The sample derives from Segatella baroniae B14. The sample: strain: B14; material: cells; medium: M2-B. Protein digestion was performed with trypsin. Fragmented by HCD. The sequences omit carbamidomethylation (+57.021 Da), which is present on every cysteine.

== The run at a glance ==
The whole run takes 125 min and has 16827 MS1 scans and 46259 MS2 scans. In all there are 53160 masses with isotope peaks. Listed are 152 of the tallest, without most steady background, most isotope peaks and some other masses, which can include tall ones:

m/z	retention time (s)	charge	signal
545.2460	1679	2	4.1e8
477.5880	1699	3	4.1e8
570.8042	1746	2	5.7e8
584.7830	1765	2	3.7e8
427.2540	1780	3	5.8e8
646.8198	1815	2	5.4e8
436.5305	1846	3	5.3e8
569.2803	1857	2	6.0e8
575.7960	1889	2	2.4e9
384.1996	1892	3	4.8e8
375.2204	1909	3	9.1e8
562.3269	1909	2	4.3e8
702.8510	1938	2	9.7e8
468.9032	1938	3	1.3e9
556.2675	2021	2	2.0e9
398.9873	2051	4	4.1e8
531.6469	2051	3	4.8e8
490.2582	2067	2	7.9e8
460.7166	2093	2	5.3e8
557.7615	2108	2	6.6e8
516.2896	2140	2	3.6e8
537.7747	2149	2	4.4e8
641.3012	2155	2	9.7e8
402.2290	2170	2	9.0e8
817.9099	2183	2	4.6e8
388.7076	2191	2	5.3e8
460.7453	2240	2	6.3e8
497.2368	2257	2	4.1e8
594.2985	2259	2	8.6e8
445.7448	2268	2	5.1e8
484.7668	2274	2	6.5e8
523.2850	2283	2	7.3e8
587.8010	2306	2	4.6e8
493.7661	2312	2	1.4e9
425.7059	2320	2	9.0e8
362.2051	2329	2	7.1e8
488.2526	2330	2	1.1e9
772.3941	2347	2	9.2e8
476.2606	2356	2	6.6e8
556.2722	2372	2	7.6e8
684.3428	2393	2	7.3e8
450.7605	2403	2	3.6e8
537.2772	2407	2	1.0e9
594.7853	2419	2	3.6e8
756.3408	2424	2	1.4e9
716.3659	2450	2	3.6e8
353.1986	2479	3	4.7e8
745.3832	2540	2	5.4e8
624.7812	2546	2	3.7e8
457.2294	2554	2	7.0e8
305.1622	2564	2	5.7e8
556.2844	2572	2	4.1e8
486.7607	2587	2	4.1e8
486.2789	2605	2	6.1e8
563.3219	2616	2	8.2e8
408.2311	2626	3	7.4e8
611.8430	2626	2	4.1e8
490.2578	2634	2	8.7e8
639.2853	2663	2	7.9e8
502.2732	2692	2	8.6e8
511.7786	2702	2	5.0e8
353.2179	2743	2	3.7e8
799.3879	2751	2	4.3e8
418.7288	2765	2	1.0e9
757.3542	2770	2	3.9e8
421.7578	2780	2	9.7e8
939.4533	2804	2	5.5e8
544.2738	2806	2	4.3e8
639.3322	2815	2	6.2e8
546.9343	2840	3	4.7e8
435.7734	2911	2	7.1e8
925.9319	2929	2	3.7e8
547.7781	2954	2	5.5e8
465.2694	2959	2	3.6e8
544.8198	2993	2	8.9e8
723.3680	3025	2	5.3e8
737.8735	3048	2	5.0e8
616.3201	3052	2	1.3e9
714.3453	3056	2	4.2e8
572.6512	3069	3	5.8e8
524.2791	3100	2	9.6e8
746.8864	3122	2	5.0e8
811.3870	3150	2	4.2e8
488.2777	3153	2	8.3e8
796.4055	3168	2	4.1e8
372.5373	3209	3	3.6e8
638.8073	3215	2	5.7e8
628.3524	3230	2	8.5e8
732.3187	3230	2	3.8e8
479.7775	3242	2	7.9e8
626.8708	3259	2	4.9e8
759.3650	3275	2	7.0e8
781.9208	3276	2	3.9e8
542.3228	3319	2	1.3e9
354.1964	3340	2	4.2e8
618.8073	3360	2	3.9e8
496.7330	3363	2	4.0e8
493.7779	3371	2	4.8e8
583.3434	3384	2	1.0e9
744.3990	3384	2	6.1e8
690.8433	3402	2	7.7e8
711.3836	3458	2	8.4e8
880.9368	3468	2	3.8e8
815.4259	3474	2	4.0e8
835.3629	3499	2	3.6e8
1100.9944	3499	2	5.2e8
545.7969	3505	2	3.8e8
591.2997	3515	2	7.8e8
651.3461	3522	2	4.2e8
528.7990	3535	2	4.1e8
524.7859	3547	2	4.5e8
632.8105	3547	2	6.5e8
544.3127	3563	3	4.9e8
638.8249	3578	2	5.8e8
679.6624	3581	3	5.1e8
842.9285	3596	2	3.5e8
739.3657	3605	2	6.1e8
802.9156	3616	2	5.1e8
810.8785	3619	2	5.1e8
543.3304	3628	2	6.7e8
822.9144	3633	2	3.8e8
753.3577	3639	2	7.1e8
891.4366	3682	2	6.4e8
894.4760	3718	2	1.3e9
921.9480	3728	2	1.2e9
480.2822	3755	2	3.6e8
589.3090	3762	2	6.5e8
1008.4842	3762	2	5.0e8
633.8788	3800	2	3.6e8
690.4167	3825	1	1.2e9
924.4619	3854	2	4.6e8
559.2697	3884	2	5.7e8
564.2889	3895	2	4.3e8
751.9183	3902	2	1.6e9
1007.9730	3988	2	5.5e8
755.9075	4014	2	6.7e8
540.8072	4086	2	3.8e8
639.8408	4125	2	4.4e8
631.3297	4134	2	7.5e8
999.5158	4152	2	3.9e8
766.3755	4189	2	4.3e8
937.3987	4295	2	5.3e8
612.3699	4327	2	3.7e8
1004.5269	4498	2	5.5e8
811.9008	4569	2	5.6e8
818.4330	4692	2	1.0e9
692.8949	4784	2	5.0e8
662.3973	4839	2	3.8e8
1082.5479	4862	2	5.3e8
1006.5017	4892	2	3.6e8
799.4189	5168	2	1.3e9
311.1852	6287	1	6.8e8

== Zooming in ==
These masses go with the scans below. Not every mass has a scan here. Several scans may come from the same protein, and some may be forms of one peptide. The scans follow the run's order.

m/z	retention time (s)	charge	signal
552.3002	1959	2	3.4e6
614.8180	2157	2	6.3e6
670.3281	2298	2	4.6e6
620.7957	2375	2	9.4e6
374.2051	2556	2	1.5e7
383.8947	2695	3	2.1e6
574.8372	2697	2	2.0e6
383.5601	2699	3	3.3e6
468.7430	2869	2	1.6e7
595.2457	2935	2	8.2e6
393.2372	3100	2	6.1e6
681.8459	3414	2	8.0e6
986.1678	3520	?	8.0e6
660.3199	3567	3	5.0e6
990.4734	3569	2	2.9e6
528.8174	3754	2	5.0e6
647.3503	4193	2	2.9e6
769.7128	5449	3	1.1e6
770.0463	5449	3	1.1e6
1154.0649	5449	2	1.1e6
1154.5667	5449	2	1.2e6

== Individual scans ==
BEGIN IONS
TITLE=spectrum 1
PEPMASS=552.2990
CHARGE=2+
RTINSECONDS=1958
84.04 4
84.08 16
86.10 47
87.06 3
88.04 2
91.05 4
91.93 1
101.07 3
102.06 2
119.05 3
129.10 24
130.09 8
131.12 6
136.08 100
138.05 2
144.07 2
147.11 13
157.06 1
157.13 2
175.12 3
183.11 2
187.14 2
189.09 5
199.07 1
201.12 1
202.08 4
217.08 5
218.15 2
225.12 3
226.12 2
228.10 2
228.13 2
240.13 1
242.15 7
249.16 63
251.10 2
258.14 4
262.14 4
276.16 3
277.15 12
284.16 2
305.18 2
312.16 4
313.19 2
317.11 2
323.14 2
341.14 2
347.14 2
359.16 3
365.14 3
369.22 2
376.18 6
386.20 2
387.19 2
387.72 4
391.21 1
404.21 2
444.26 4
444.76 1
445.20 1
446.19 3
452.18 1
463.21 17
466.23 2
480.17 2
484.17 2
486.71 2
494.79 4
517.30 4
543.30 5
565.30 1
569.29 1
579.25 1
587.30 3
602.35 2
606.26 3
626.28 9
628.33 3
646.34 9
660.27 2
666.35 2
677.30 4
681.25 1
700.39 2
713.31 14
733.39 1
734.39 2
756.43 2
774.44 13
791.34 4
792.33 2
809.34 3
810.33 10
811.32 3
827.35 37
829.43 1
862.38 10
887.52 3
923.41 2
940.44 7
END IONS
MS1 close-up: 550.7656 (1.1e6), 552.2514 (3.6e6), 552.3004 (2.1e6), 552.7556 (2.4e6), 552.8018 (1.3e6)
Likeliest peptide: DTIKEIQEK
Conf.: secure, 99%
Alternatives: none
Marked peaks: imm. L/I 86.10, y_1-H2O 129.10, imm. K-NH3 84.08, y_1 147.11, y_6 774.44, y_5 646.34, y_1-NH3 130.09, b_2 217.08, precursor-H2O^2+ 543.30, a_2 189.09, y_7^2+ 444.26, y_4 517.30, y_2-H2O 258.14, b_3-H2O 312.16, y_6^2+ 387.72, y_8^2+ 494.79, imm. E-H2O 84.04, y_2 276.16, y_7 887.52, b_5 587.30, y_5-H2O 628.33, imm. Q 101.07, y_3-H2O 386.20, a_1 88.04, y_3-NH3 387.19, y_3 404.21, b_6 700.39, imm. E 102.06, y_6-H2O 756.43, b_5-H2O 569.29, b_2-H2O 199.07
Another precursor seems to contribute: YLNSYSNDK (2+), giving y_2 262.14, b_2 277.15, y_3 376.18, y_4 463.21, y_5 626.28, y_6 713.31, y_7 827.35, y_8 940.44

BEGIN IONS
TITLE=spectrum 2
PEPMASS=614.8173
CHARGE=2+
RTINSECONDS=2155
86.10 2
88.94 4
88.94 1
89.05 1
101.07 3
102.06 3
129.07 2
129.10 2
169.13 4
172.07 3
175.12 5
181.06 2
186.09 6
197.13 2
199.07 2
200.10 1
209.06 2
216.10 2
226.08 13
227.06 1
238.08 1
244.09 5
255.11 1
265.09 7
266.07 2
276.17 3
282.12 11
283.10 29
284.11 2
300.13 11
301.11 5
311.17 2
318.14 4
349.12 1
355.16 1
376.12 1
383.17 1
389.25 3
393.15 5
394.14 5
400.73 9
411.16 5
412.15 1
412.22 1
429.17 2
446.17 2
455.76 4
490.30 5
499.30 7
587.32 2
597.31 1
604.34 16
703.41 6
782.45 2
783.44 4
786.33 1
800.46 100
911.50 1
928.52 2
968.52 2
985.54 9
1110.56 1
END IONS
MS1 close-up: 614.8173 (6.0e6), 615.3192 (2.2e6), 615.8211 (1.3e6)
Likeliest peptide: ENGQPVNTLTR
Conf.: secure, 99%
Alternatives: none
Marked peaks: y_7 800.46, b_3-H2O 283.10, y_5 604.34, b_2-H2O 226.08, int NGQ 300.13, y_9 985.54, y_7^2+ 400.73, int GQ 186.09, y_6 703.41, b_3 301.11, y_1 175.12, b_2 244.09, y_4 490.30, b_4-H2O 411.16, int PV-CO 169.13, y_7-NH3 783.44, y_8-H2O^2+ 455.76, y_2 276.17, int NG 172.07, y_3 389.25, imm. Q 101.07, a_1 102.06, y_8 928.52, y_5-NH3 587.32, imm. L/I 86.10, int PVN 311.17, y_7-H2O 782.45, a_2 216.10, y_9-NH3 968.52, int PV 197.13, b_4 429.17, y_8-NH3 911.50, int PVNT 412.22, b_2-NH3 227.06

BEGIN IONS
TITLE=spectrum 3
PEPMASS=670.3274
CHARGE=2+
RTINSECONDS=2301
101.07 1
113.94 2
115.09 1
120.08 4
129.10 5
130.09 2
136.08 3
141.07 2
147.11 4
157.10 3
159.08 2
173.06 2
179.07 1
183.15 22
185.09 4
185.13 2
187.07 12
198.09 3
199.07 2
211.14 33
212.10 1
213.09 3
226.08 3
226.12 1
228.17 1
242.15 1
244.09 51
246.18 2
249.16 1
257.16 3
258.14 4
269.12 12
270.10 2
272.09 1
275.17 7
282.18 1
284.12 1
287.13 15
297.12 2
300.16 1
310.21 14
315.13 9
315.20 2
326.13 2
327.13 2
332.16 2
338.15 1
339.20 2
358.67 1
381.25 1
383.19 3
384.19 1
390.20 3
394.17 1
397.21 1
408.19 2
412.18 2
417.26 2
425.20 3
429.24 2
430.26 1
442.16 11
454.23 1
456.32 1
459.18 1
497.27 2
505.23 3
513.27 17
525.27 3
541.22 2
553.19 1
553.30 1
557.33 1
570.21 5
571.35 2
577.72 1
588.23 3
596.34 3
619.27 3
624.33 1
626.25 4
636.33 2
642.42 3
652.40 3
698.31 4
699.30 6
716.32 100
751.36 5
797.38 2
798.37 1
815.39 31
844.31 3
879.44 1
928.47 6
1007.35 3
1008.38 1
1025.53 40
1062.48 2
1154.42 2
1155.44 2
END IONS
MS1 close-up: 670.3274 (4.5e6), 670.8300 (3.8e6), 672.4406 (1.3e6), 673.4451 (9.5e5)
Likeliest peptide: ADGAPIVPNDDQK
Conf.: secure, 99%
Alternatives: none
Marked peaks: y_6 716.32, b_3 244.09, y_9 1025.53, int PI 211.14, y_7 815.39, int PI-CO 183.15, y_9^2+ 513.27, a_4 287.13, int PIV 310.21, b_2 187.07, int PNDD 442.16, b_4 315.13, y_2 275.17, y_6-NH3 699.30, y_8 928.47, int PNDDQ 570.21, y_1-H2O 129.10, y_6-H2O 698.31, y_2-NH3 258.14, y_1 147.11, y_3 390.20, b_6 525.27, b_3-H2O 226.08, y_5 619.27, y_2-H2O 257.16, y_4 505.23, a_2 159.08, b_4-H2O 297.12, b_5 412.18, a_6 497.27, int PND 327.13, y_1-NH3 130.09, y_7-H2O 797.38, int PIVPND 636.33, y_7^2+ 408.19, int DG 173.06, int GAPI 339.20, a_5 384.19, int API 282.18, y_6^2+ 358.67, y_7-NH3 798.37, int GAP 226.12, imm. Q 101.07, int PN 212.10, b_5-H2O 394.17

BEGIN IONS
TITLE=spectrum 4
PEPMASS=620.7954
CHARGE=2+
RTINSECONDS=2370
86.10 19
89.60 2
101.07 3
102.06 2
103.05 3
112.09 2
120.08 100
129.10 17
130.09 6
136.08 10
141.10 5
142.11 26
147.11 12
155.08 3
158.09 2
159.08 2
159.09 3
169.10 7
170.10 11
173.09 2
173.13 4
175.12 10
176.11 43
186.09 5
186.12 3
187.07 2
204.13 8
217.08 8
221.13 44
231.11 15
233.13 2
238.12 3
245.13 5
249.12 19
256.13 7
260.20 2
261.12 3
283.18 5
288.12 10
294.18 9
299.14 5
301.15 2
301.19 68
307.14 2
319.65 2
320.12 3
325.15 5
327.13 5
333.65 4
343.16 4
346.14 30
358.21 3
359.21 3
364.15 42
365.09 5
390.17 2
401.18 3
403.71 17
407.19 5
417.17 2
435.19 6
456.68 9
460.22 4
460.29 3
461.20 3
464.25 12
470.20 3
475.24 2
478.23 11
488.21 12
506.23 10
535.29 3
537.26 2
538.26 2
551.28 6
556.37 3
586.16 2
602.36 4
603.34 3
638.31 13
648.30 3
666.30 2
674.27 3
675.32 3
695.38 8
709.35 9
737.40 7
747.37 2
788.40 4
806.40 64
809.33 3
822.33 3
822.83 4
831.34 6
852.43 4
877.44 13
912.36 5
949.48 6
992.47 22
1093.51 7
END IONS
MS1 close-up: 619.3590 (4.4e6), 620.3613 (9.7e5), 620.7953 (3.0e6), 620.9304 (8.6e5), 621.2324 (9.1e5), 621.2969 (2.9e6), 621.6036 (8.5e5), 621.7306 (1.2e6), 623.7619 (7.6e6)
Likeliest peptide: FTDAPASSYPGK
Conf.: secure, 99%
Alternatives: none
Marked peaks: imm. F 120.08, y_3 301.19, y_8 806.40, a_2 221.13, b_3 364.15, b_3-H2O 346.14, y_10 992.47, b_2 249.12, y_8^2+ 403.71, y_1-H2O 129.10, b_2-H2O 231.11, y_9 877.44, y_6 638.31, y_1 147.11, y_4 464.25, int TDA 288.12, int PASSY 506.23, imm. Y 136.08, y_7 709.35, int TD 217.08, y_2 204.13, int PAS 256.13, int AP 169.10, y_11 1093.51, y_5 551.28, y_1-NH3 130.09, b_4 435.19, a_4 407.19, y_3-H2O 283.18, int AP-CO 141.10, y_8-H2O 788.40, int YP 261.12, y_2-H2O 186.12, int PAS-H2O 238.12, int PG 155.08, b_4-H2O 417.17, int DA 187.07, int YP-CO 233.13, int AS 159.08, y_11-H2O^2+ 538.26

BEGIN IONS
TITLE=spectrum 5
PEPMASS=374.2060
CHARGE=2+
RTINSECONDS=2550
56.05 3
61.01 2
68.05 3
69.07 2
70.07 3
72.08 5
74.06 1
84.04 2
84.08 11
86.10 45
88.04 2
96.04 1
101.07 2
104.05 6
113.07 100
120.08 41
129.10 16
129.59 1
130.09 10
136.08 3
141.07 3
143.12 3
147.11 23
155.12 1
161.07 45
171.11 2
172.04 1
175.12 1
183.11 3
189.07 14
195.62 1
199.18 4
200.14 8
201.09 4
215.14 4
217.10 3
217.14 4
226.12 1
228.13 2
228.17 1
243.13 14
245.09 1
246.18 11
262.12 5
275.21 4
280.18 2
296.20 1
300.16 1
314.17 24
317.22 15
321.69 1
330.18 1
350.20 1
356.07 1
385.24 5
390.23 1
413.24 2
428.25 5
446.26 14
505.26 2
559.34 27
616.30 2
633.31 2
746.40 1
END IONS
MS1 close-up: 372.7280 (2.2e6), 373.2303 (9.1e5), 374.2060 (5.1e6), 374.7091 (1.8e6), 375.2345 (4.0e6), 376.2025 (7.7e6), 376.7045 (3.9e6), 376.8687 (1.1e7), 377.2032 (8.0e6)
Likeliest peptide: GMLEAVK
Conf.: secure, 99%
Alternatives: none
Marked peaks: a_2 161.07, imm. L/I 86.10, y_5 559.34, int LEA 314.17, y_1 147.11, y_1-H2O 129.10, y_3 317.22, int LE 243.13, y_4 446.26, b_2 189.07, y_2 246.18, imm. K-NH3 84.08, y_1-NH3 130.09, imm. M 104.05, y_4-H2O 428.25, imm. V 72.08, int EA 201.09, int LE-CO 215.14, int AV-CO 143.12, int LEAV 413.24, imm. E-H2O 84.04, y_5^2+ 280.18, int AV 171.11, int EAV 300.16, y_2-H2O 228.17

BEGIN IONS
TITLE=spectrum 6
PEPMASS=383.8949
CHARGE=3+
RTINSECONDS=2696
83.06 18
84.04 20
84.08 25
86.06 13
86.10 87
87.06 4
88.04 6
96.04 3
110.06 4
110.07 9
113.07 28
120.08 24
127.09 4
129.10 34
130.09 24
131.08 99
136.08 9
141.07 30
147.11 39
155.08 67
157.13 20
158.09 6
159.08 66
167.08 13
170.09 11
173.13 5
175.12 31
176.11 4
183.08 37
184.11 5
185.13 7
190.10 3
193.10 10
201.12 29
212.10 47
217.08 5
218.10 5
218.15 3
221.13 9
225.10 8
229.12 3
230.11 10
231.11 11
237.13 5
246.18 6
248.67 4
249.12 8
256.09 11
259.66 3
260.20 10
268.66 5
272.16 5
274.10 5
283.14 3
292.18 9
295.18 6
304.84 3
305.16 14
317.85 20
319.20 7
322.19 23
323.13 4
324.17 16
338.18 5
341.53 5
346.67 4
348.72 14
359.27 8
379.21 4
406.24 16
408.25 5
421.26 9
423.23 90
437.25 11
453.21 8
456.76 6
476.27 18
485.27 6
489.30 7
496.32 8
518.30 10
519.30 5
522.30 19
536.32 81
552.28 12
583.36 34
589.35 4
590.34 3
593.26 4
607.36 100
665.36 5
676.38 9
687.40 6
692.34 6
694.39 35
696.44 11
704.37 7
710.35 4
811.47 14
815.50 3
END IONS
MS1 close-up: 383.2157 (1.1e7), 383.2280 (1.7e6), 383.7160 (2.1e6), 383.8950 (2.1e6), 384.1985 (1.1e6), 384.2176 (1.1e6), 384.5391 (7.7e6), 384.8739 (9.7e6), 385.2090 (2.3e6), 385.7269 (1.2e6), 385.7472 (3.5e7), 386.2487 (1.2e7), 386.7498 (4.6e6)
Likeliest peptide: IGYKDNLVVK with an M+1 precursor
Conf.: favoured, 80%
Alternatives: other - outside chance, 20%
Marked peaks: imm. L/I 86.10, y_1 147.11, y_1-H2O 129.10, imm. K-NH3 84.08, y_1-NH3 130.09, imm. Y 136.08, imm. D 88.04, y_6 687.40, y_2 246.18, y_3^2+ 173.13, y_7^2+ 408.25, imm. N 87.06, y_7 815.50

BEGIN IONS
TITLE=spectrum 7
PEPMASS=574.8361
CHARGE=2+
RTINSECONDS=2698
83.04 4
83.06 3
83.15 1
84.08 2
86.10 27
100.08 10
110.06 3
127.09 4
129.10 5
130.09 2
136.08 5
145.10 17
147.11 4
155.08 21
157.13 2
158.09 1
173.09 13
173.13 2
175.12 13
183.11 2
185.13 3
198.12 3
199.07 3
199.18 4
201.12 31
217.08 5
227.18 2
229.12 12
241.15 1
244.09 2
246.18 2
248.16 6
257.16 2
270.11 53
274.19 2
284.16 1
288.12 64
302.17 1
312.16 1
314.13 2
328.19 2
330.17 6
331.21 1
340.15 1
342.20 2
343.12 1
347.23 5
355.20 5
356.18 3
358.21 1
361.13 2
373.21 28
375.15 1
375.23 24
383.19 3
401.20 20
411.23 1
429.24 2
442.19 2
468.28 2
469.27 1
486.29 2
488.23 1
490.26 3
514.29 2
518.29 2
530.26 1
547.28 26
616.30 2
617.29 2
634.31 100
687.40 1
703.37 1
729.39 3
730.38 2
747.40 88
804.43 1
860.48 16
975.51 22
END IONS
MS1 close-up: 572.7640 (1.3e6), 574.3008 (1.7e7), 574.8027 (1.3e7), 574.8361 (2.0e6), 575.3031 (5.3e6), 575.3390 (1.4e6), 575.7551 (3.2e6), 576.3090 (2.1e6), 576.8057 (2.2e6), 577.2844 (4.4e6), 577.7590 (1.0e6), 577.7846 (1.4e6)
Likeliest peptide: IGYKDNLVVK
Conf.: probable, 90%
Alternatives: none
Marked peaks: imm. L/I 86.10, imm. Y 136.08, y_1-H2O 129.10, y_1 147.11, imm. K-NH3 84.08, y_9^2+ 518.29, y_2 246.18, y_1-NH3 130.09, b_7 804.43, y_6 687.40
Another precursor seems to contribute: ATDIISGDTVR (2+), giving b_2 173.09, y_1 175.12, y_2 274.19, b_3 288.12, y_3 375.23, b_4 401.20, y_4 490.26, b_5 514.29, y_5 547.28, y_6 634.31, y_7 747.40, y_8 860.48, y_9 975.51

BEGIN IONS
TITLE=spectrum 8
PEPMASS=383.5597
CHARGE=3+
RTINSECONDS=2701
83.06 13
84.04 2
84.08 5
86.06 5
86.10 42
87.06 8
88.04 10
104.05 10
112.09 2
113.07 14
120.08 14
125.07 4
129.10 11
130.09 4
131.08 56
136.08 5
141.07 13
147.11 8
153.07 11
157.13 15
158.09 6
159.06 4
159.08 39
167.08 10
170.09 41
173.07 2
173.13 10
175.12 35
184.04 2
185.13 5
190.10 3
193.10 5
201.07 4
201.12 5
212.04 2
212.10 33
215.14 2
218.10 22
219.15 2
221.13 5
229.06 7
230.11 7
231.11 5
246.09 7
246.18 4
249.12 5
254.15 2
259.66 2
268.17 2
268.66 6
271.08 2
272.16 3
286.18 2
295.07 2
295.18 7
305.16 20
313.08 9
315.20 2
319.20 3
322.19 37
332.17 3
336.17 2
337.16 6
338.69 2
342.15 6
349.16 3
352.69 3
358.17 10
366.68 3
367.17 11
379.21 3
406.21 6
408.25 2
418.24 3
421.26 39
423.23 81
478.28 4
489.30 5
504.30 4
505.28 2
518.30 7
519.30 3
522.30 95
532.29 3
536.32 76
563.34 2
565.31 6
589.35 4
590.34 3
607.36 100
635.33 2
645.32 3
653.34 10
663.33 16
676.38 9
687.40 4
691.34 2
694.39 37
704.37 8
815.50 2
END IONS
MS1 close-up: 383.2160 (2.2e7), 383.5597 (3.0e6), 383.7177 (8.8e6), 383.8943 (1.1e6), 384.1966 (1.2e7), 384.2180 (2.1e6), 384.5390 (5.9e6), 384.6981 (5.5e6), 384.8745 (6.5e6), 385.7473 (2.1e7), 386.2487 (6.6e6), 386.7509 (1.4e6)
Same neutral mass as scan 7, in a different charge state and at about the same time. Recurring here: scan 7's y_1, y_2 and y_6.
Likeliest peptide: IGYKDNLVVK
Conf.: probable, 90%
Alternatives: none
Marked peaks: imm. L/I 86.10, y_1-H2O 129.10, y_3^2+ 173.13, imm. D 88.04, imm. N 87.06, y_1 147.11, imm. K-NH3 84.08, imm. Y 136.08, y_1-NH3 130.09, y_6 687.40, y_2 246.18, y_7 815.50, b_6 691.34, y_7^2+ 408.25
Another precursor seems to contribute: ASALTFR (2+), giving b_2 159.08, y_1 175.12, b_3 230.11, y_2 322.19, y_3 423.23, y_4 536.32, y_5 607.36, y_6 694.39

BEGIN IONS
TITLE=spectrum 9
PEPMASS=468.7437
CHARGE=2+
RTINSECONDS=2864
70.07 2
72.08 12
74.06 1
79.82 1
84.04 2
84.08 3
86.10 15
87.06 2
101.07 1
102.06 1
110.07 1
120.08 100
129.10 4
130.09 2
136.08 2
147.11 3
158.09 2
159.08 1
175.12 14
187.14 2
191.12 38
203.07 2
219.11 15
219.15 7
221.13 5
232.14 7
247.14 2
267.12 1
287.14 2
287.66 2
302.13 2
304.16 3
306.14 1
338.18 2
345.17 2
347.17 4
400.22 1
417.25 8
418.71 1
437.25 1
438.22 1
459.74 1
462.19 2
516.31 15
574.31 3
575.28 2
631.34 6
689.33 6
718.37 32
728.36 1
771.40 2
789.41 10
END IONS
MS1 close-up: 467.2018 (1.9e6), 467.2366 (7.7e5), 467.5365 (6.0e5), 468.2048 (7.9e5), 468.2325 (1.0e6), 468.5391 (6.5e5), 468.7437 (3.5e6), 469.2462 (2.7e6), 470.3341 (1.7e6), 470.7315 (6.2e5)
Likeliest peptide: FASDVLER
Conf.: secure, 99%
Alternatives: none
Marked peaks: imm. F 120.08, a_2 191.12, y_6 718.37, b_2 219.11, imm. L/I 86.10, y_4 516.31, y_1 175.12, imm. V 72.08, y_7 789.41, y_3 417.25, y_5 631.34, y_2 304.16, imm. E-H2O 84.04, int SDV 302.13, y_7-H2O 771.40, y_1-NH3 158.09, int SD 203.07, y_2-NH3 287.14, y_3-NH3 400.22, imm. E 102.06, precursor-H2O^2+ 459.74, int AS 159.08, b_3 306.14

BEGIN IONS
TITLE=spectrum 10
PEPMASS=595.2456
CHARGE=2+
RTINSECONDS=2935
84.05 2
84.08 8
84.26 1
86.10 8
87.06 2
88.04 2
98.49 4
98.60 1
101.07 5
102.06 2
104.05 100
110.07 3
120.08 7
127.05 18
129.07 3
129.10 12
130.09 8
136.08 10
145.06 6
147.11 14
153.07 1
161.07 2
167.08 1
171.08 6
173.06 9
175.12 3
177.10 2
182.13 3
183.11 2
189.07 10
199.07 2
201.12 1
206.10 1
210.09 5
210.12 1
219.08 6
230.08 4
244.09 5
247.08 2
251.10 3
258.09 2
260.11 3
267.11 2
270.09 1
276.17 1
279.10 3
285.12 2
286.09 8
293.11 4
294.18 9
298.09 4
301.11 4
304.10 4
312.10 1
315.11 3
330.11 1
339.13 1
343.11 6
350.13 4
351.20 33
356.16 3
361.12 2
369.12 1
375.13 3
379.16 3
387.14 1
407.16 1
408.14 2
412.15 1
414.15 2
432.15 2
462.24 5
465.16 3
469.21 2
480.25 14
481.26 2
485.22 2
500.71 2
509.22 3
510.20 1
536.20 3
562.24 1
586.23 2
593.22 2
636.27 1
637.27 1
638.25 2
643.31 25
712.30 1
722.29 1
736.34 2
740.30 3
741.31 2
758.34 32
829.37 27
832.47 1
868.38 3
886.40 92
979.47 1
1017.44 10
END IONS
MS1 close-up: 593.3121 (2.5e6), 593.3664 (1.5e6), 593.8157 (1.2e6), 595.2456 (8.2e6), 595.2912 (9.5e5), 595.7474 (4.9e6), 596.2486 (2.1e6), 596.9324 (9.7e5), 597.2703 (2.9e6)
Likeliest peptide: GDMGADYEGFK
Conf.: secure, 99%
Alternatives: none
Marked peaks: imm. M 104.05, y_8 886.40, y_3 351.20, y_6 758.34, y_7 829.37, y_5 643.31, y_1 147.11, y_4 480.25, y_1-H2O 129.10, imm. Y 136.08, y_9 1017.44, int MG 189.07, b_2 173.06, y_2 294.18, b_3-H2O 286.09, y_1-NH3 130.09, imm. K-NH3 84.08, imm. F 120.08, b_4-H2O 343.11, int DM-CO 219.08, a_2 145.06, y_4-H2O 462.24, int GA-CO 101.07, int GAD 244.09, b_3 304.10, int ADY 350.13, int YE 293.11, int DYEG 465.16, int DY 279.10, int MGA 260.11, y_9^2+ 509.22, int GA 129.07, int DY-CO 251.10, y_8-H2O 868.38, int DMGA 375.13, imm. E-H2O 84.05, imm. E 102.06, b_4 361.12, int MG-CO 161.07, int DM 247.08, b_5 432.15, y_6-NH3 741.31, y_9-NH3^2+ 500.71, int DYE 408.14, imm. D 88.04, b_5-H2O 414.15, int GADY 407.16, y_2-H2O 276.17

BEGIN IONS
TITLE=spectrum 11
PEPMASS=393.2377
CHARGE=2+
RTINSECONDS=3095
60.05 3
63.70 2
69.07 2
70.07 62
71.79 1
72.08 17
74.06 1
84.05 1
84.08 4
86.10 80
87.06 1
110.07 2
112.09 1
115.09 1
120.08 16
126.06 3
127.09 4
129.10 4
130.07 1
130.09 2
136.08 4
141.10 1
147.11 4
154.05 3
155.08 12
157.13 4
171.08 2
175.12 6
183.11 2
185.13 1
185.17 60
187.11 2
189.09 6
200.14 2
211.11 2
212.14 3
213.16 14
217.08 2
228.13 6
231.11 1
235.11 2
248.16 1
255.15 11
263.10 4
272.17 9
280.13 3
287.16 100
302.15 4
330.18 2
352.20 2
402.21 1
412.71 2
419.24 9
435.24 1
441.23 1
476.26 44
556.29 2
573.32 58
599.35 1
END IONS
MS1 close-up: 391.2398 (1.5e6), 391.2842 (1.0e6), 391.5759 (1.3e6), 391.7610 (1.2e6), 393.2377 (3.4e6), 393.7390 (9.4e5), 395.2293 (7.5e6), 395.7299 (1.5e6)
Likeliest peptide: IVPGFPR
Conf.: secure, 99%
Alternatives: none
Marked peaks: y_5^2+ 287.16, imm. L/I 86.10, imm. P 70.07, a_2 185.17, y_5 573.32, y_4 476.26, imm. V 72.08, imm. F 120.08, b_2 213.16, int PG 155.08, y_2-NH3 255.15, y_3 419.24, y_2 272.17, y_1 175.12, int PG-CO 127.09, int PGF 302.15, y_5-NH3 556.29, imm. R-NH3 112.09, y_3-NH3 402.21

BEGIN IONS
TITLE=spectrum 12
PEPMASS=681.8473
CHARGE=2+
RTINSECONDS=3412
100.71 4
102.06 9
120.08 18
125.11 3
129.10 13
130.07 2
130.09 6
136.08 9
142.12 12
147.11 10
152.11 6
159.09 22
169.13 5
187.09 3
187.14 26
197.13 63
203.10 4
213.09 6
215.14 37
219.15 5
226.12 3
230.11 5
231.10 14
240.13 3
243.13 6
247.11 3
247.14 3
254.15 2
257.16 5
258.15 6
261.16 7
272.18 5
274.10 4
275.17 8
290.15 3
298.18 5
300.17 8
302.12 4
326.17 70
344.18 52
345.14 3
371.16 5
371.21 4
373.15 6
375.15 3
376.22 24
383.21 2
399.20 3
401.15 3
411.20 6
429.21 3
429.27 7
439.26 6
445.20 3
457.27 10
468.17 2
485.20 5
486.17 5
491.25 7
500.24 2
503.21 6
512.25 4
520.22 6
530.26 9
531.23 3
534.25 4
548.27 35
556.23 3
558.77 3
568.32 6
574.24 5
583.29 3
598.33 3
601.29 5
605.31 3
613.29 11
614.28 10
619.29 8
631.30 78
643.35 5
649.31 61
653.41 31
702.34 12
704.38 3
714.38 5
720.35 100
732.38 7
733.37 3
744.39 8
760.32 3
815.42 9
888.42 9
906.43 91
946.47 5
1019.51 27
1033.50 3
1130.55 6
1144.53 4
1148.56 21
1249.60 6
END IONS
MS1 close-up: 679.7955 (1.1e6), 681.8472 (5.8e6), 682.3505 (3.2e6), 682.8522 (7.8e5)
Likeliest peptide: LTELWATGDTQK
Conf.: secure, 99%
Alternatives: none
Marked peaks: y_7 720.35, y_8 906.43, y_6-H2O 631.30, b_3-H2O 326.17, b_2-H2O 197.13, y_6 649.31, b_3 344.18, b_2 215.14, y_5 548.27, y_9 1019.51, a_2 187.14, y_3 376.22, imm. W 159.09, y_10 1148.56, int TE 231.10, y_1-H2O 129.10, y_7-H2O 702.34, b_4 457.27, y_1 147.11, b_7 815.42, imm. E 102.06, y_5-H2O 530.26, y_8-H2O 888.42, int LW 300.17, y_2 275.17, a_4 429.27, y_4 491.25, b_4-H2O 439.26, int TE-H2O 213.09, y_11 1249.60, y_2-NH3 258.15, int ELW-H2O 411.20, int EL 243.13, y_10-H2O 1130.55, y_1-NH3 130.09, b_5 643.35, b_6 714.38, int LW-CO 272.18, y_2-H2O 257.16, int TGD 274.10, int TE-CO 203.10, int LWA 371.21, y_8-NH3^2+ 445.20, int ELW 429.21, int TGDT 375.15, int DTQ 345.14

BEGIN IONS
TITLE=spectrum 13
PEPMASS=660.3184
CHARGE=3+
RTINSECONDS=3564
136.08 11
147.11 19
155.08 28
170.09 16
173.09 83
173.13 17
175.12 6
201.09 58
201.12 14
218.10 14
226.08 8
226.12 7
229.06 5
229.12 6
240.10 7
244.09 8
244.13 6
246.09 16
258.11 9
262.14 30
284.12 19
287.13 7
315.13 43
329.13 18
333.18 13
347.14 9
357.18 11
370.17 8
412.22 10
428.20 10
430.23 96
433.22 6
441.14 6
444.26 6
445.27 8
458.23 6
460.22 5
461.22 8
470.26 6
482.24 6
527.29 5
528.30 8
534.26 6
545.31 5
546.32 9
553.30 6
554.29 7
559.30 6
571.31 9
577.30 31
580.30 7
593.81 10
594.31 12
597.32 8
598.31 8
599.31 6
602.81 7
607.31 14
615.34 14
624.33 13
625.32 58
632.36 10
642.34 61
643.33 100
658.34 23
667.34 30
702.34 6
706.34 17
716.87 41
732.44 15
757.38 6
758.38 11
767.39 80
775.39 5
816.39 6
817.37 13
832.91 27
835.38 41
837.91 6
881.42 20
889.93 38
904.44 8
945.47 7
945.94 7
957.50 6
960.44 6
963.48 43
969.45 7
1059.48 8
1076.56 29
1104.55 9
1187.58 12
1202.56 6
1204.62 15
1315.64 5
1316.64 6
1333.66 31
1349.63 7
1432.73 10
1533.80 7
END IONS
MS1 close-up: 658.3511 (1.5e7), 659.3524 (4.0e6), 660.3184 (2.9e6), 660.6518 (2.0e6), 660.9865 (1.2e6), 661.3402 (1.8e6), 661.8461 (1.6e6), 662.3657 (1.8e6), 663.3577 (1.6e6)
Likeliest peptide: AENMTVEQLKEEFPADK
Conf.: secure, 99%
Alternatives: none
Marked peaks: y_4 430.23, a_2 173.09, y_13^2+ 767.39, b_2 201.09, b_3 315.13, y_8 963.48, y_7 835.38, y_12^2+ 716.87, y_15^2+ 889.93, y_11 1333.66, y_5 577.30, y_11^2+ 667.34, y_2 262.14, y_9 1076.56, y_14^2+ 832.91, y_11-H2O^2+ 658.34, y_15-NH3^2+ 881.42, y_1 147.11, int PAD 284.12, int NMT-H2O 329.13, y_6 706.34, int NM 246.09, y_10 1204.62, int NM-CO 218.10, y_7-H2O 817.37, y_3 333.18, y_10-NH3^2+ 594.31, int VEQ 357.18, y_13-H2O^2+ 758.38, y_12 1432.73, y_10-H2O^2+ 593.81, y_4-H2O 412.22, int NMT 347.14, int EQ 258.11, int EN-H2O 226.08, int EN 244.09, y_10^2+ 602.81, y_16-NH3^2+ 945.94, y_8-H2O 945.47, int EQ-H2O 240.10, a_3 287.13, y_2-H2O 244.13, y_8^2+ 482.24, y_11-NH3 1316.64, int VEQL 470.26, int VE 229.12, int KEEF 534.26

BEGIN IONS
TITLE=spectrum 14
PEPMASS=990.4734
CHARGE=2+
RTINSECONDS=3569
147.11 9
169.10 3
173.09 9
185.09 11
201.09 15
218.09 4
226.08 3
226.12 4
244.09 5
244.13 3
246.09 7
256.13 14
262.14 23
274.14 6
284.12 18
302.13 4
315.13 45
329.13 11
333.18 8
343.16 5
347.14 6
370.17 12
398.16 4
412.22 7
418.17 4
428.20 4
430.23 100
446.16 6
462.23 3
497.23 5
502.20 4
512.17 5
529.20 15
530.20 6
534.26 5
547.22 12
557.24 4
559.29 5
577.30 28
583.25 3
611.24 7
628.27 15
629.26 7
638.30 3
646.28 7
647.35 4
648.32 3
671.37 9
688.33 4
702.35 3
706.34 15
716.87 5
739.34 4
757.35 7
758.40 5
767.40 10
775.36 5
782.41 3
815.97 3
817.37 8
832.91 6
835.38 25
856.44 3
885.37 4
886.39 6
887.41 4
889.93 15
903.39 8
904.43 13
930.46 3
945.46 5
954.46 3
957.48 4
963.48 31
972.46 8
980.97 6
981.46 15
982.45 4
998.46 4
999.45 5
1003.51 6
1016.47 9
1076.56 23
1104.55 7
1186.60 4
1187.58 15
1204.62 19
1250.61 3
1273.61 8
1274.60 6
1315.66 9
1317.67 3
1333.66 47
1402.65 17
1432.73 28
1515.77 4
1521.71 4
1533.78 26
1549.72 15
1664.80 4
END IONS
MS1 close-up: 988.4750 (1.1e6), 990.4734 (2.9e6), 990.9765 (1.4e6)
Likeliest peptide: AENMTVEQLKEEFPADK with an M+1 precursor
Conf.: secure, 99%
Alternatives: none
Marked peaks: y_4 430.23, y_11 1333.66, b_3 315.13, y_8 963.48, y_5 577.30, y_12 1432.73, y_13 1533.78, y_7 835.38, y_2 262.14, y_9 1076.56, y_10 1204.62, int PAD 284.12, b_12 1402.65, y_10-NH3 1187.58, y_6 706.34, b_2 201.09, b_13 1549.72, precursor-NH3^2+ 981.46, b_5-H2O 529.20, y_15^2+ 889.93, b_5 547.22, int NMT-H2O 329.13, y_13^2+ 767.40, y_11-H2O 1315.66, b_9 1016.47, y_1 147.11, a_2 173.09, b_11 1273.61, y_7-H2O 817.37, y_3 333.18, b_8 903.39, y_4-H2O 412.22, b_6 646.28, int NM 246.09, b_6-NH3 629.26, int NMT 347.14, y_14^2+ 832.91, precursor-H2O^2+ 980.97, b_13^2+ 775.36, int KEEF 534.26, y_12^2+ 716.87, y_8-H2O 945.46, int EN 244.09, y_5-H2O 559.29, y_6-H2O 688.33, y_14 1664.80, b_9-H2O 998.46, int NM-CO 218.09, b_8-H2O 885.37, y_13-H2O 1515.77, y_2-H2O 244.13, int EN-H2O 226.08, int PA 169.10, y_16^2+ 954.46

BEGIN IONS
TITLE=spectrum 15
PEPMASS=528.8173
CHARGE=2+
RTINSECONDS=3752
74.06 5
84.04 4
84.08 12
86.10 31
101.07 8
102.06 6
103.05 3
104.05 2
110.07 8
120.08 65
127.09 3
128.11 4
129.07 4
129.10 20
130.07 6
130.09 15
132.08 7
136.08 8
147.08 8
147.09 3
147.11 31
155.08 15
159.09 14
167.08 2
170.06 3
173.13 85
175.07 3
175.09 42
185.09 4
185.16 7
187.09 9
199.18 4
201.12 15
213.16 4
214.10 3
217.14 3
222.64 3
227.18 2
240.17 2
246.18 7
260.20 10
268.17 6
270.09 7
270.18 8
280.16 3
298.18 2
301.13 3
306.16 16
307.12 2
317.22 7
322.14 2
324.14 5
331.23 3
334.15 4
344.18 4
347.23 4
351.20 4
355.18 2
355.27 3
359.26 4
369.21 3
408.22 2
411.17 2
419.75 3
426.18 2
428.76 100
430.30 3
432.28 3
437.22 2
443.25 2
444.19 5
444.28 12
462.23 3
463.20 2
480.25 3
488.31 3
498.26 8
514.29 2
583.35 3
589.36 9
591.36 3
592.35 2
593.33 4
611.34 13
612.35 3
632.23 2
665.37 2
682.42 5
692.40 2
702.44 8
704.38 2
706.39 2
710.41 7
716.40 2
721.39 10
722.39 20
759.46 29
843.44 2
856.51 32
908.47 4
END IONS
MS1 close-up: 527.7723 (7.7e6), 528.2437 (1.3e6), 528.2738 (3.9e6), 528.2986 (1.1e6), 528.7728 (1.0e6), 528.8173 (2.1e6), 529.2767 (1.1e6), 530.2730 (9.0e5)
Likeliest peptide: TVPGLTELVK
Conf.: secure, 99%
Alternatives: none
Marked peaks: y_8^2+ 428.76, a_2 173.13, y_8 856.51, y_1 147.11, imm. L/I 86.10, y_7 759.46, y_1-H2O 129.10, b_2 201.12, y_1-NH3 130.09, int PG 155.08, int PGLTEL 611.34, imm. K-NH3 84.08, y_5 589.36, y_6 702.44, a_3 270.18, y_2 246.18, int LV-CO 185.16, int PGL 268.17, imm. E 102.06, a_1 74.06, int LV 213.16, int LTE 344.18, y_3 359.26, imm. E-H2O 84.04, int PG-CO 127.09, y_4 488.31, b_3-H2O 280.16, int PGLT 369.21, y_8-H2O^2+ 419.75, int TELV 443.25, b_3 298.18

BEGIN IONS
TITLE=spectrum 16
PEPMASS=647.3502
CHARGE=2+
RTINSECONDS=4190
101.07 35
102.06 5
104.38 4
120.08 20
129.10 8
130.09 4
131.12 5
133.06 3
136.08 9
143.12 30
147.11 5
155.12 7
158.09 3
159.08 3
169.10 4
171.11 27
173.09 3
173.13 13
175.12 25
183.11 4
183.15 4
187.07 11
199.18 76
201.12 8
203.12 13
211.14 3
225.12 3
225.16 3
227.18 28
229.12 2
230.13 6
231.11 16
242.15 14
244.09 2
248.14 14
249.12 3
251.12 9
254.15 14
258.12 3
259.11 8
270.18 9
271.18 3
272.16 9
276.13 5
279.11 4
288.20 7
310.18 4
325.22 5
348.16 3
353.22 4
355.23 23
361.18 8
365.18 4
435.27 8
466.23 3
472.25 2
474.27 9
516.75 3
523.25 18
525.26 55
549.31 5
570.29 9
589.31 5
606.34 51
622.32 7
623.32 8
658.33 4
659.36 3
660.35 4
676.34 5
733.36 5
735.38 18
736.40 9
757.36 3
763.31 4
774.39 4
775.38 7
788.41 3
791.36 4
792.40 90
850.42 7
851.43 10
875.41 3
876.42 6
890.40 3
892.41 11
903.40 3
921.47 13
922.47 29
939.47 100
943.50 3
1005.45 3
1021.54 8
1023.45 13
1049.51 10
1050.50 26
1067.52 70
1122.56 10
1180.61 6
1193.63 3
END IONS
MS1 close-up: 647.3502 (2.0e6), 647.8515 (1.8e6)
Likeliest peptide: IIQFGEGNFLR
Conf.: secure, 99%
Alternatives: none
Marked peaks: y_8 939.47, y_7 792.40, a_2 199.18, y_9 1067.52, y_9-H2O^2+ 525.26, y_5 606.34, imm. Q 101.07, b_2 227.18, y_9-NH3 1050.50, y_1 175.12, b_3 355.23, imm. F 120.08, y_6 735.38, int IQ 242.15, int QF-CO 248.14, y_8-H2O 921.47, int GE 187.07, y_9-H2O 1049.51, y_3 435.27, y_2 288.20, y_7-NH3 775.38, y_10 1180.61, imm. E 102.06, y_4 549.31, int QF 276.13, y_5-NH3 589.31, y_7-H2O 774.39, int GE-CO 159.08, y_2-NH3 271.18, y_1-NH3 158.09, int GEG 244.09

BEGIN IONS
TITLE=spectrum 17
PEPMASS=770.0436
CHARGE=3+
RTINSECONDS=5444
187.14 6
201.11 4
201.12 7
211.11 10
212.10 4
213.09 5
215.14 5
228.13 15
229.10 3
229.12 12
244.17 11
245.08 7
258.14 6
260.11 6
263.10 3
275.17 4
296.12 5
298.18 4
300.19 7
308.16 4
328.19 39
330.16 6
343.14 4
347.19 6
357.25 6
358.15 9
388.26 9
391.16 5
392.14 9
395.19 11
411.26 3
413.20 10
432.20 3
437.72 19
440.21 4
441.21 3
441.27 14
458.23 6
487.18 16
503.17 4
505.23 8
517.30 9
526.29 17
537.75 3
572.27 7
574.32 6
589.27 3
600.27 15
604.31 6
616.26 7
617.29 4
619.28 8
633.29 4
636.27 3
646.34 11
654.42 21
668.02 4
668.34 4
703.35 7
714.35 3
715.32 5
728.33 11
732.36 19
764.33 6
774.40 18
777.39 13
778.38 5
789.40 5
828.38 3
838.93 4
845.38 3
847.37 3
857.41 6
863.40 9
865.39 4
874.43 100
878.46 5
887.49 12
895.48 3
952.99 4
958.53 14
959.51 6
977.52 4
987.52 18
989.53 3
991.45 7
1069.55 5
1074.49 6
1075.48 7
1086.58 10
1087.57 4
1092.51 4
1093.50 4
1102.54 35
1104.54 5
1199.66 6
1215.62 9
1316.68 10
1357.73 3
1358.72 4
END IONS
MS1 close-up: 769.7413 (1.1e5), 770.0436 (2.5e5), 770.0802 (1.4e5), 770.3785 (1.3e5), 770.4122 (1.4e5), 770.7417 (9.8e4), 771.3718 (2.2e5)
Likeliest peptide: VQFDELMQTLDLPMEELQK with an M+1 precursor
Conf.: secure, 99%
Alternatives: none
Marked peaks: y_7 874.43, y_9 1102.54, b_6 732.36, y_7^2+ 437.72, y_8 987.52, int PMEE 487.18, int PMEEL 600.27, b_2 228.13, y_6 777.39, int LD 229.12, y_5 646.34, int PMEELQ 728.33, y_11 1316.68, b_2-NH3 211.11, int FDE 392.14, y_3 388.26, int PME 358.15, b_7 863.40, y_4 517.30, y_10 1215.62, b_5 619.28, int FDEL 505.23, b_9-NH3 1075.48, b_8 991.45, int DE 245.08, int LD-CO 201.12, y_7-NH3 857.41, int QTLD 458.23, int MQ 260.11, b_9-H2O 1074.49, int TL-CO 187.14, int TLD 330.16, y_2-NH3 258.14, b_6-NH3 715.32, int QFD 391.16, y_18^2+ 1104.54, int TL 215.14, y_2 275.17, b_9 1092.51, b_6-H2O 714.35, int FD 263.10, b_7-H2O 845.38

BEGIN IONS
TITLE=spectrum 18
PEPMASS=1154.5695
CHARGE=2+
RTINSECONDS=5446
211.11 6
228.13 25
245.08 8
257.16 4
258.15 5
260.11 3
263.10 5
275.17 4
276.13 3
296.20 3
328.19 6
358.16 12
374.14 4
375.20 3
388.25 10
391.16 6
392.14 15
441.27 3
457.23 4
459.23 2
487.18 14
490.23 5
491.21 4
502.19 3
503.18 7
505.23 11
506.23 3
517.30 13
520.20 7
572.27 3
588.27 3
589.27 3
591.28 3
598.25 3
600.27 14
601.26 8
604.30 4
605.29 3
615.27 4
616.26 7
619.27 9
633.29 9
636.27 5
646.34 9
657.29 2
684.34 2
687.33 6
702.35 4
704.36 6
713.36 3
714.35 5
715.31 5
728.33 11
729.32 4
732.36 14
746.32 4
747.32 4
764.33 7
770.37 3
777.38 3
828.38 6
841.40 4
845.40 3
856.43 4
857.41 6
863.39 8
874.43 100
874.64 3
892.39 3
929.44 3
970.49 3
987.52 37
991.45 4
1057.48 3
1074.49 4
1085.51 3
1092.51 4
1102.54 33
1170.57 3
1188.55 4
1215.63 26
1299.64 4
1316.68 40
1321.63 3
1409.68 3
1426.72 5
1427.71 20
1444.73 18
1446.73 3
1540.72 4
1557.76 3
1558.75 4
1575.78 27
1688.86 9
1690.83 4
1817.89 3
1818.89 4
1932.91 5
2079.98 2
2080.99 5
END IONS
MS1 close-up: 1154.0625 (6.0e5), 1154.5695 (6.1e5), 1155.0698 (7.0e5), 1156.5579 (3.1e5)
Likeliest peptide: VQFDELMQTLDLPMEELQK with an M+1 precursor
Conf.: secure, 99%
Alternatives: none
Marked peaks: y_7 874.43, y_11 1316.68, y_8 987.52, y_9 1102.54, y_13 1575.78, y_10 1215.63, b_2 228.13, y_12-NH3 1427.71, y_12 1444.73, int FDE 392.14, int PMEEL 600.27, b_6 732.36, int PMEE 487.18, y_4 517.30, int DEL 358.16, int PMEELQ 728.33, int FDEL 505.23, y_3 388.25, y_5 646.34, b_5 619.27, y_14 1688.86, b_7 863.39, b_5-H2O 601.26, int DE 245.08, int QFDE 520.20, b_2-NH3 211.11, y_7-NH3 857.41, int QFD 391.16, a_6 704.36, y_12-H2O 1426.72, b_4 490.23, y_17 isotope 2080.99, y_2-NH3 258.15, int FD 263.10, y_16 1932.91, b_6-H2O 714.35, y_2 275.17, y_11-NH3 1299.64, y_13-NH3 1558.75, y_7-H2O 856.43, b_10-NH3 1188.55, b_9-H2O 1074.49, y_15 isotope 1818.89, b_8 991.45, int FDE-H2O 374.14, b_9 1092.51, y_2-H2O 257.16, y_8-NH3 970.49, y_15 1817.89, y_13-H2O 1557.76, y_6 777.38, int QF 276.13, a_5 591.28, int MQ 260.11, b_3 375.20, y_9-NH3 1085.51, y_17 2079.98

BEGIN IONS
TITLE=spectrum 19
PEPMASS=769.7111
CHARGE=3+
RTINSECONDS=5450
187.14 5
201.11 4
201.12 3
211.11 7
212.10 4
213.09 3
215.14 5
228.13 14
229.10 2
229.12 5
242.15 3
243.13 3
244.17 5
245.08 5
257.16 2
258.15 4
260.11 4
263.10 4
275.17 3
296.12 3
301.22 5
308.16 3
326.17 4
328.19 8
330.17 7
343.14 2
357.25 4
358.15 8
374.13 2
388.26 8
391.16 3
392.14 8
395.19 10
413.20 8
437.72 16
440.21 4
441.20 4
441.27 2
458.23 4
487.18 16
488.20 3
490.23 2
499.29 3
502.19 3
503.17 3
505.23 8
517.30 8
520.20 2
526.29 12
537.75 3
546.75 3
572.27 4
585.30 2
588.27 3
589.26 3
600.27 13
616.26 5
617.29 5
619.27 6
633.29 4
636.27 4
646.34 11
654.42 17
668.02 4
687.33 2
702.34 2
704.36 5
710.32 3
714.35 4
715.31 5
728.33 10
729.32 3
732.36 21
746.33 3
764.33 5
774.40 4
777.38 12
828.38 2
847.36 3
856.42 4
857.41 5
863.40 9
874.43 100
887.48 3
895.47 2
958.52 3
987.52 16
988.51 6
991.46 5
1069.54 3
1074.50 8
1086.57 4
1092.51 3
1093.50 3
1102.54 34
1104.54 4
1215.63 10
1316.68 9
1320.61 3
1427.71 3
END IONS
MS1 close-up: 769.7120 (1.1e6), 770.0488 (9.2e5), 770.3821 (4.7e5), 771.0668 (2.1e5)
Likeliest peptide: VQFDELMQTLDLPMEELQK
Conf.: secure, 99%
Alternatives: none
Marked peaks: y_7 874.43, y_9 1102.54, b_6 732.36, int PMEE 487.18, y_7^2+ 437.72, y_8 987.52, b_2 228.13, int PMEEL 600.27, y_6 777.38, y_5 646.34, y_10 1215.63, int PMEELQ 728.33, y_11 1316.68, b_7 863.40, y_3 388.26, int FDE 392.14, y_4 517.30, int FDEL 505.23, b_9-H2O 1074.50, int TLD 330.17, b_2-NH3 211.11, b_5 619.27, int TL-CO 187.14, a_6 704.36, int DE 245.08, b_8 991.46, y_7-NH3 857.41, int LD 229.12, int TL 215.14, int QTLD 458.23, b_6-H2O 714.35, y_7-H2O 856.42, y_18^2+ 1104.54, int MQ 260.11, int FD 263.10, y_2-NH3 258.15, int DLP 326.17, b_9 1092.51, b_11 1320.61, y_12-NH3 1427.71, y_2 275.17, int LD-CO 201.12, int LQ 242.15, y_4-H2O 499.29, int QFD 391.16, int EL 243.13, y_2-H2O 257.16, int FDE-H2O 374.13, b_4 490.23, int QFDE 520.20

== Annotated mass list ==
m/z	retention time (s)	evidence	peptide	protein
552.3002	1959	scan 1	DTIKEIQEK	Altronate oxidoreductase (D8DSU1)
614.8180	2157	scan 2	ENGQPVNTLTR	Altronate oxidoreductase (D8DSU1)
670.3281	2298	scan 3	ADGAPIVPNDDQK	Altronate oxidoreductase (D8DSU1)
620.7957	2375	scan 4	FTDAPASSYPGK	Altronate oxidoreductase (D8DSU1)
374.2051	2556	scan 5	GMLEAVK	Altronate oxidoreductase (D8DSU1)
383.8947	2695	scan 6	IGYKDNLVVK with an M+1 precursor (uncertain)	Altronate oxidoreductase (D8DSU1), if the peptide is right
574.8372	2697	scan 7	IGYKDNLVVK	Altronate oxidoreductase (D8DSU1)
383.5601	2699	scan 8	IGYKDNLVVK	Altronate oxidoreductase (D8DSU1)
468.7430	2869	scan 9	FASDVLER	Altronate oxidoreductase (D8DSU1)
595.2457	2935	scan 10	GDMGADYEGFK	Altronate oxidoreductase (D8DSU1)
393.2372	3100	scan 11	IVPGFPR	Altronate oxidoreductase (D8DSU1)
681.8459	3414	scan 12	LTELWATGDTQK	Altronate oxidoreductase (D8DSU1)
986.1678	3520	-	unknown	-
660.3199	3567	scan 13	AENMTVEQLKEEFPADK	Altronate oxidoreductase (D8DSU1)
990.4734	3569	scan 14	AENMTVEQLKEEFPADK with an M+1 precursor	Altronate oxidoreductase (D8DSU1)
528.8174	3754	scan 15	TVPGLTELVK	Altronate oxidoreductase (D8DSU1)
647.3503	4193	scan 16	IIQFGEGNFLR	Altronate oxidoreductase (D8DSU1)
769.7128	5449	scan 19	VQFDELMQTLDLPMEELQK	Altronate oxidoreductase (D8DSU1)
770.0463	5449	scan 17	VQFDELMQTLDLPMEELQK with an M+1 precursor	Altronate oxidoreductase (D8DSU1)
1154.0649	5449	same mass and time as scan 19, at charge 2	VQFDELMQTLDLPMEELQK	Altronate oxidoreductase (D8DSU1)
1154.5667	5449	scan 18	VQFDELMQTLDLPMEELQK with an M+1 precursor	Altronate oxidoreductase (D8DSU1)

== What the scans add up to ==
- Scans 1, 2, 3, 4, 5, 7, 8, 9, 10, 11, 12, 13, 14, 15, 16, 17, 18 and 19: 14 peptides of Altronate oxidoreductase (PBR_1060, D8DSU1, Segatella baroniae). These scans cover residues 21-31, 80-90, 136-147, 195-205, 222-247, 259-275, 332-358, 418-430, 435-446, 465-474 and 484-490 of its 493 residues. Scan 6 may belong here too.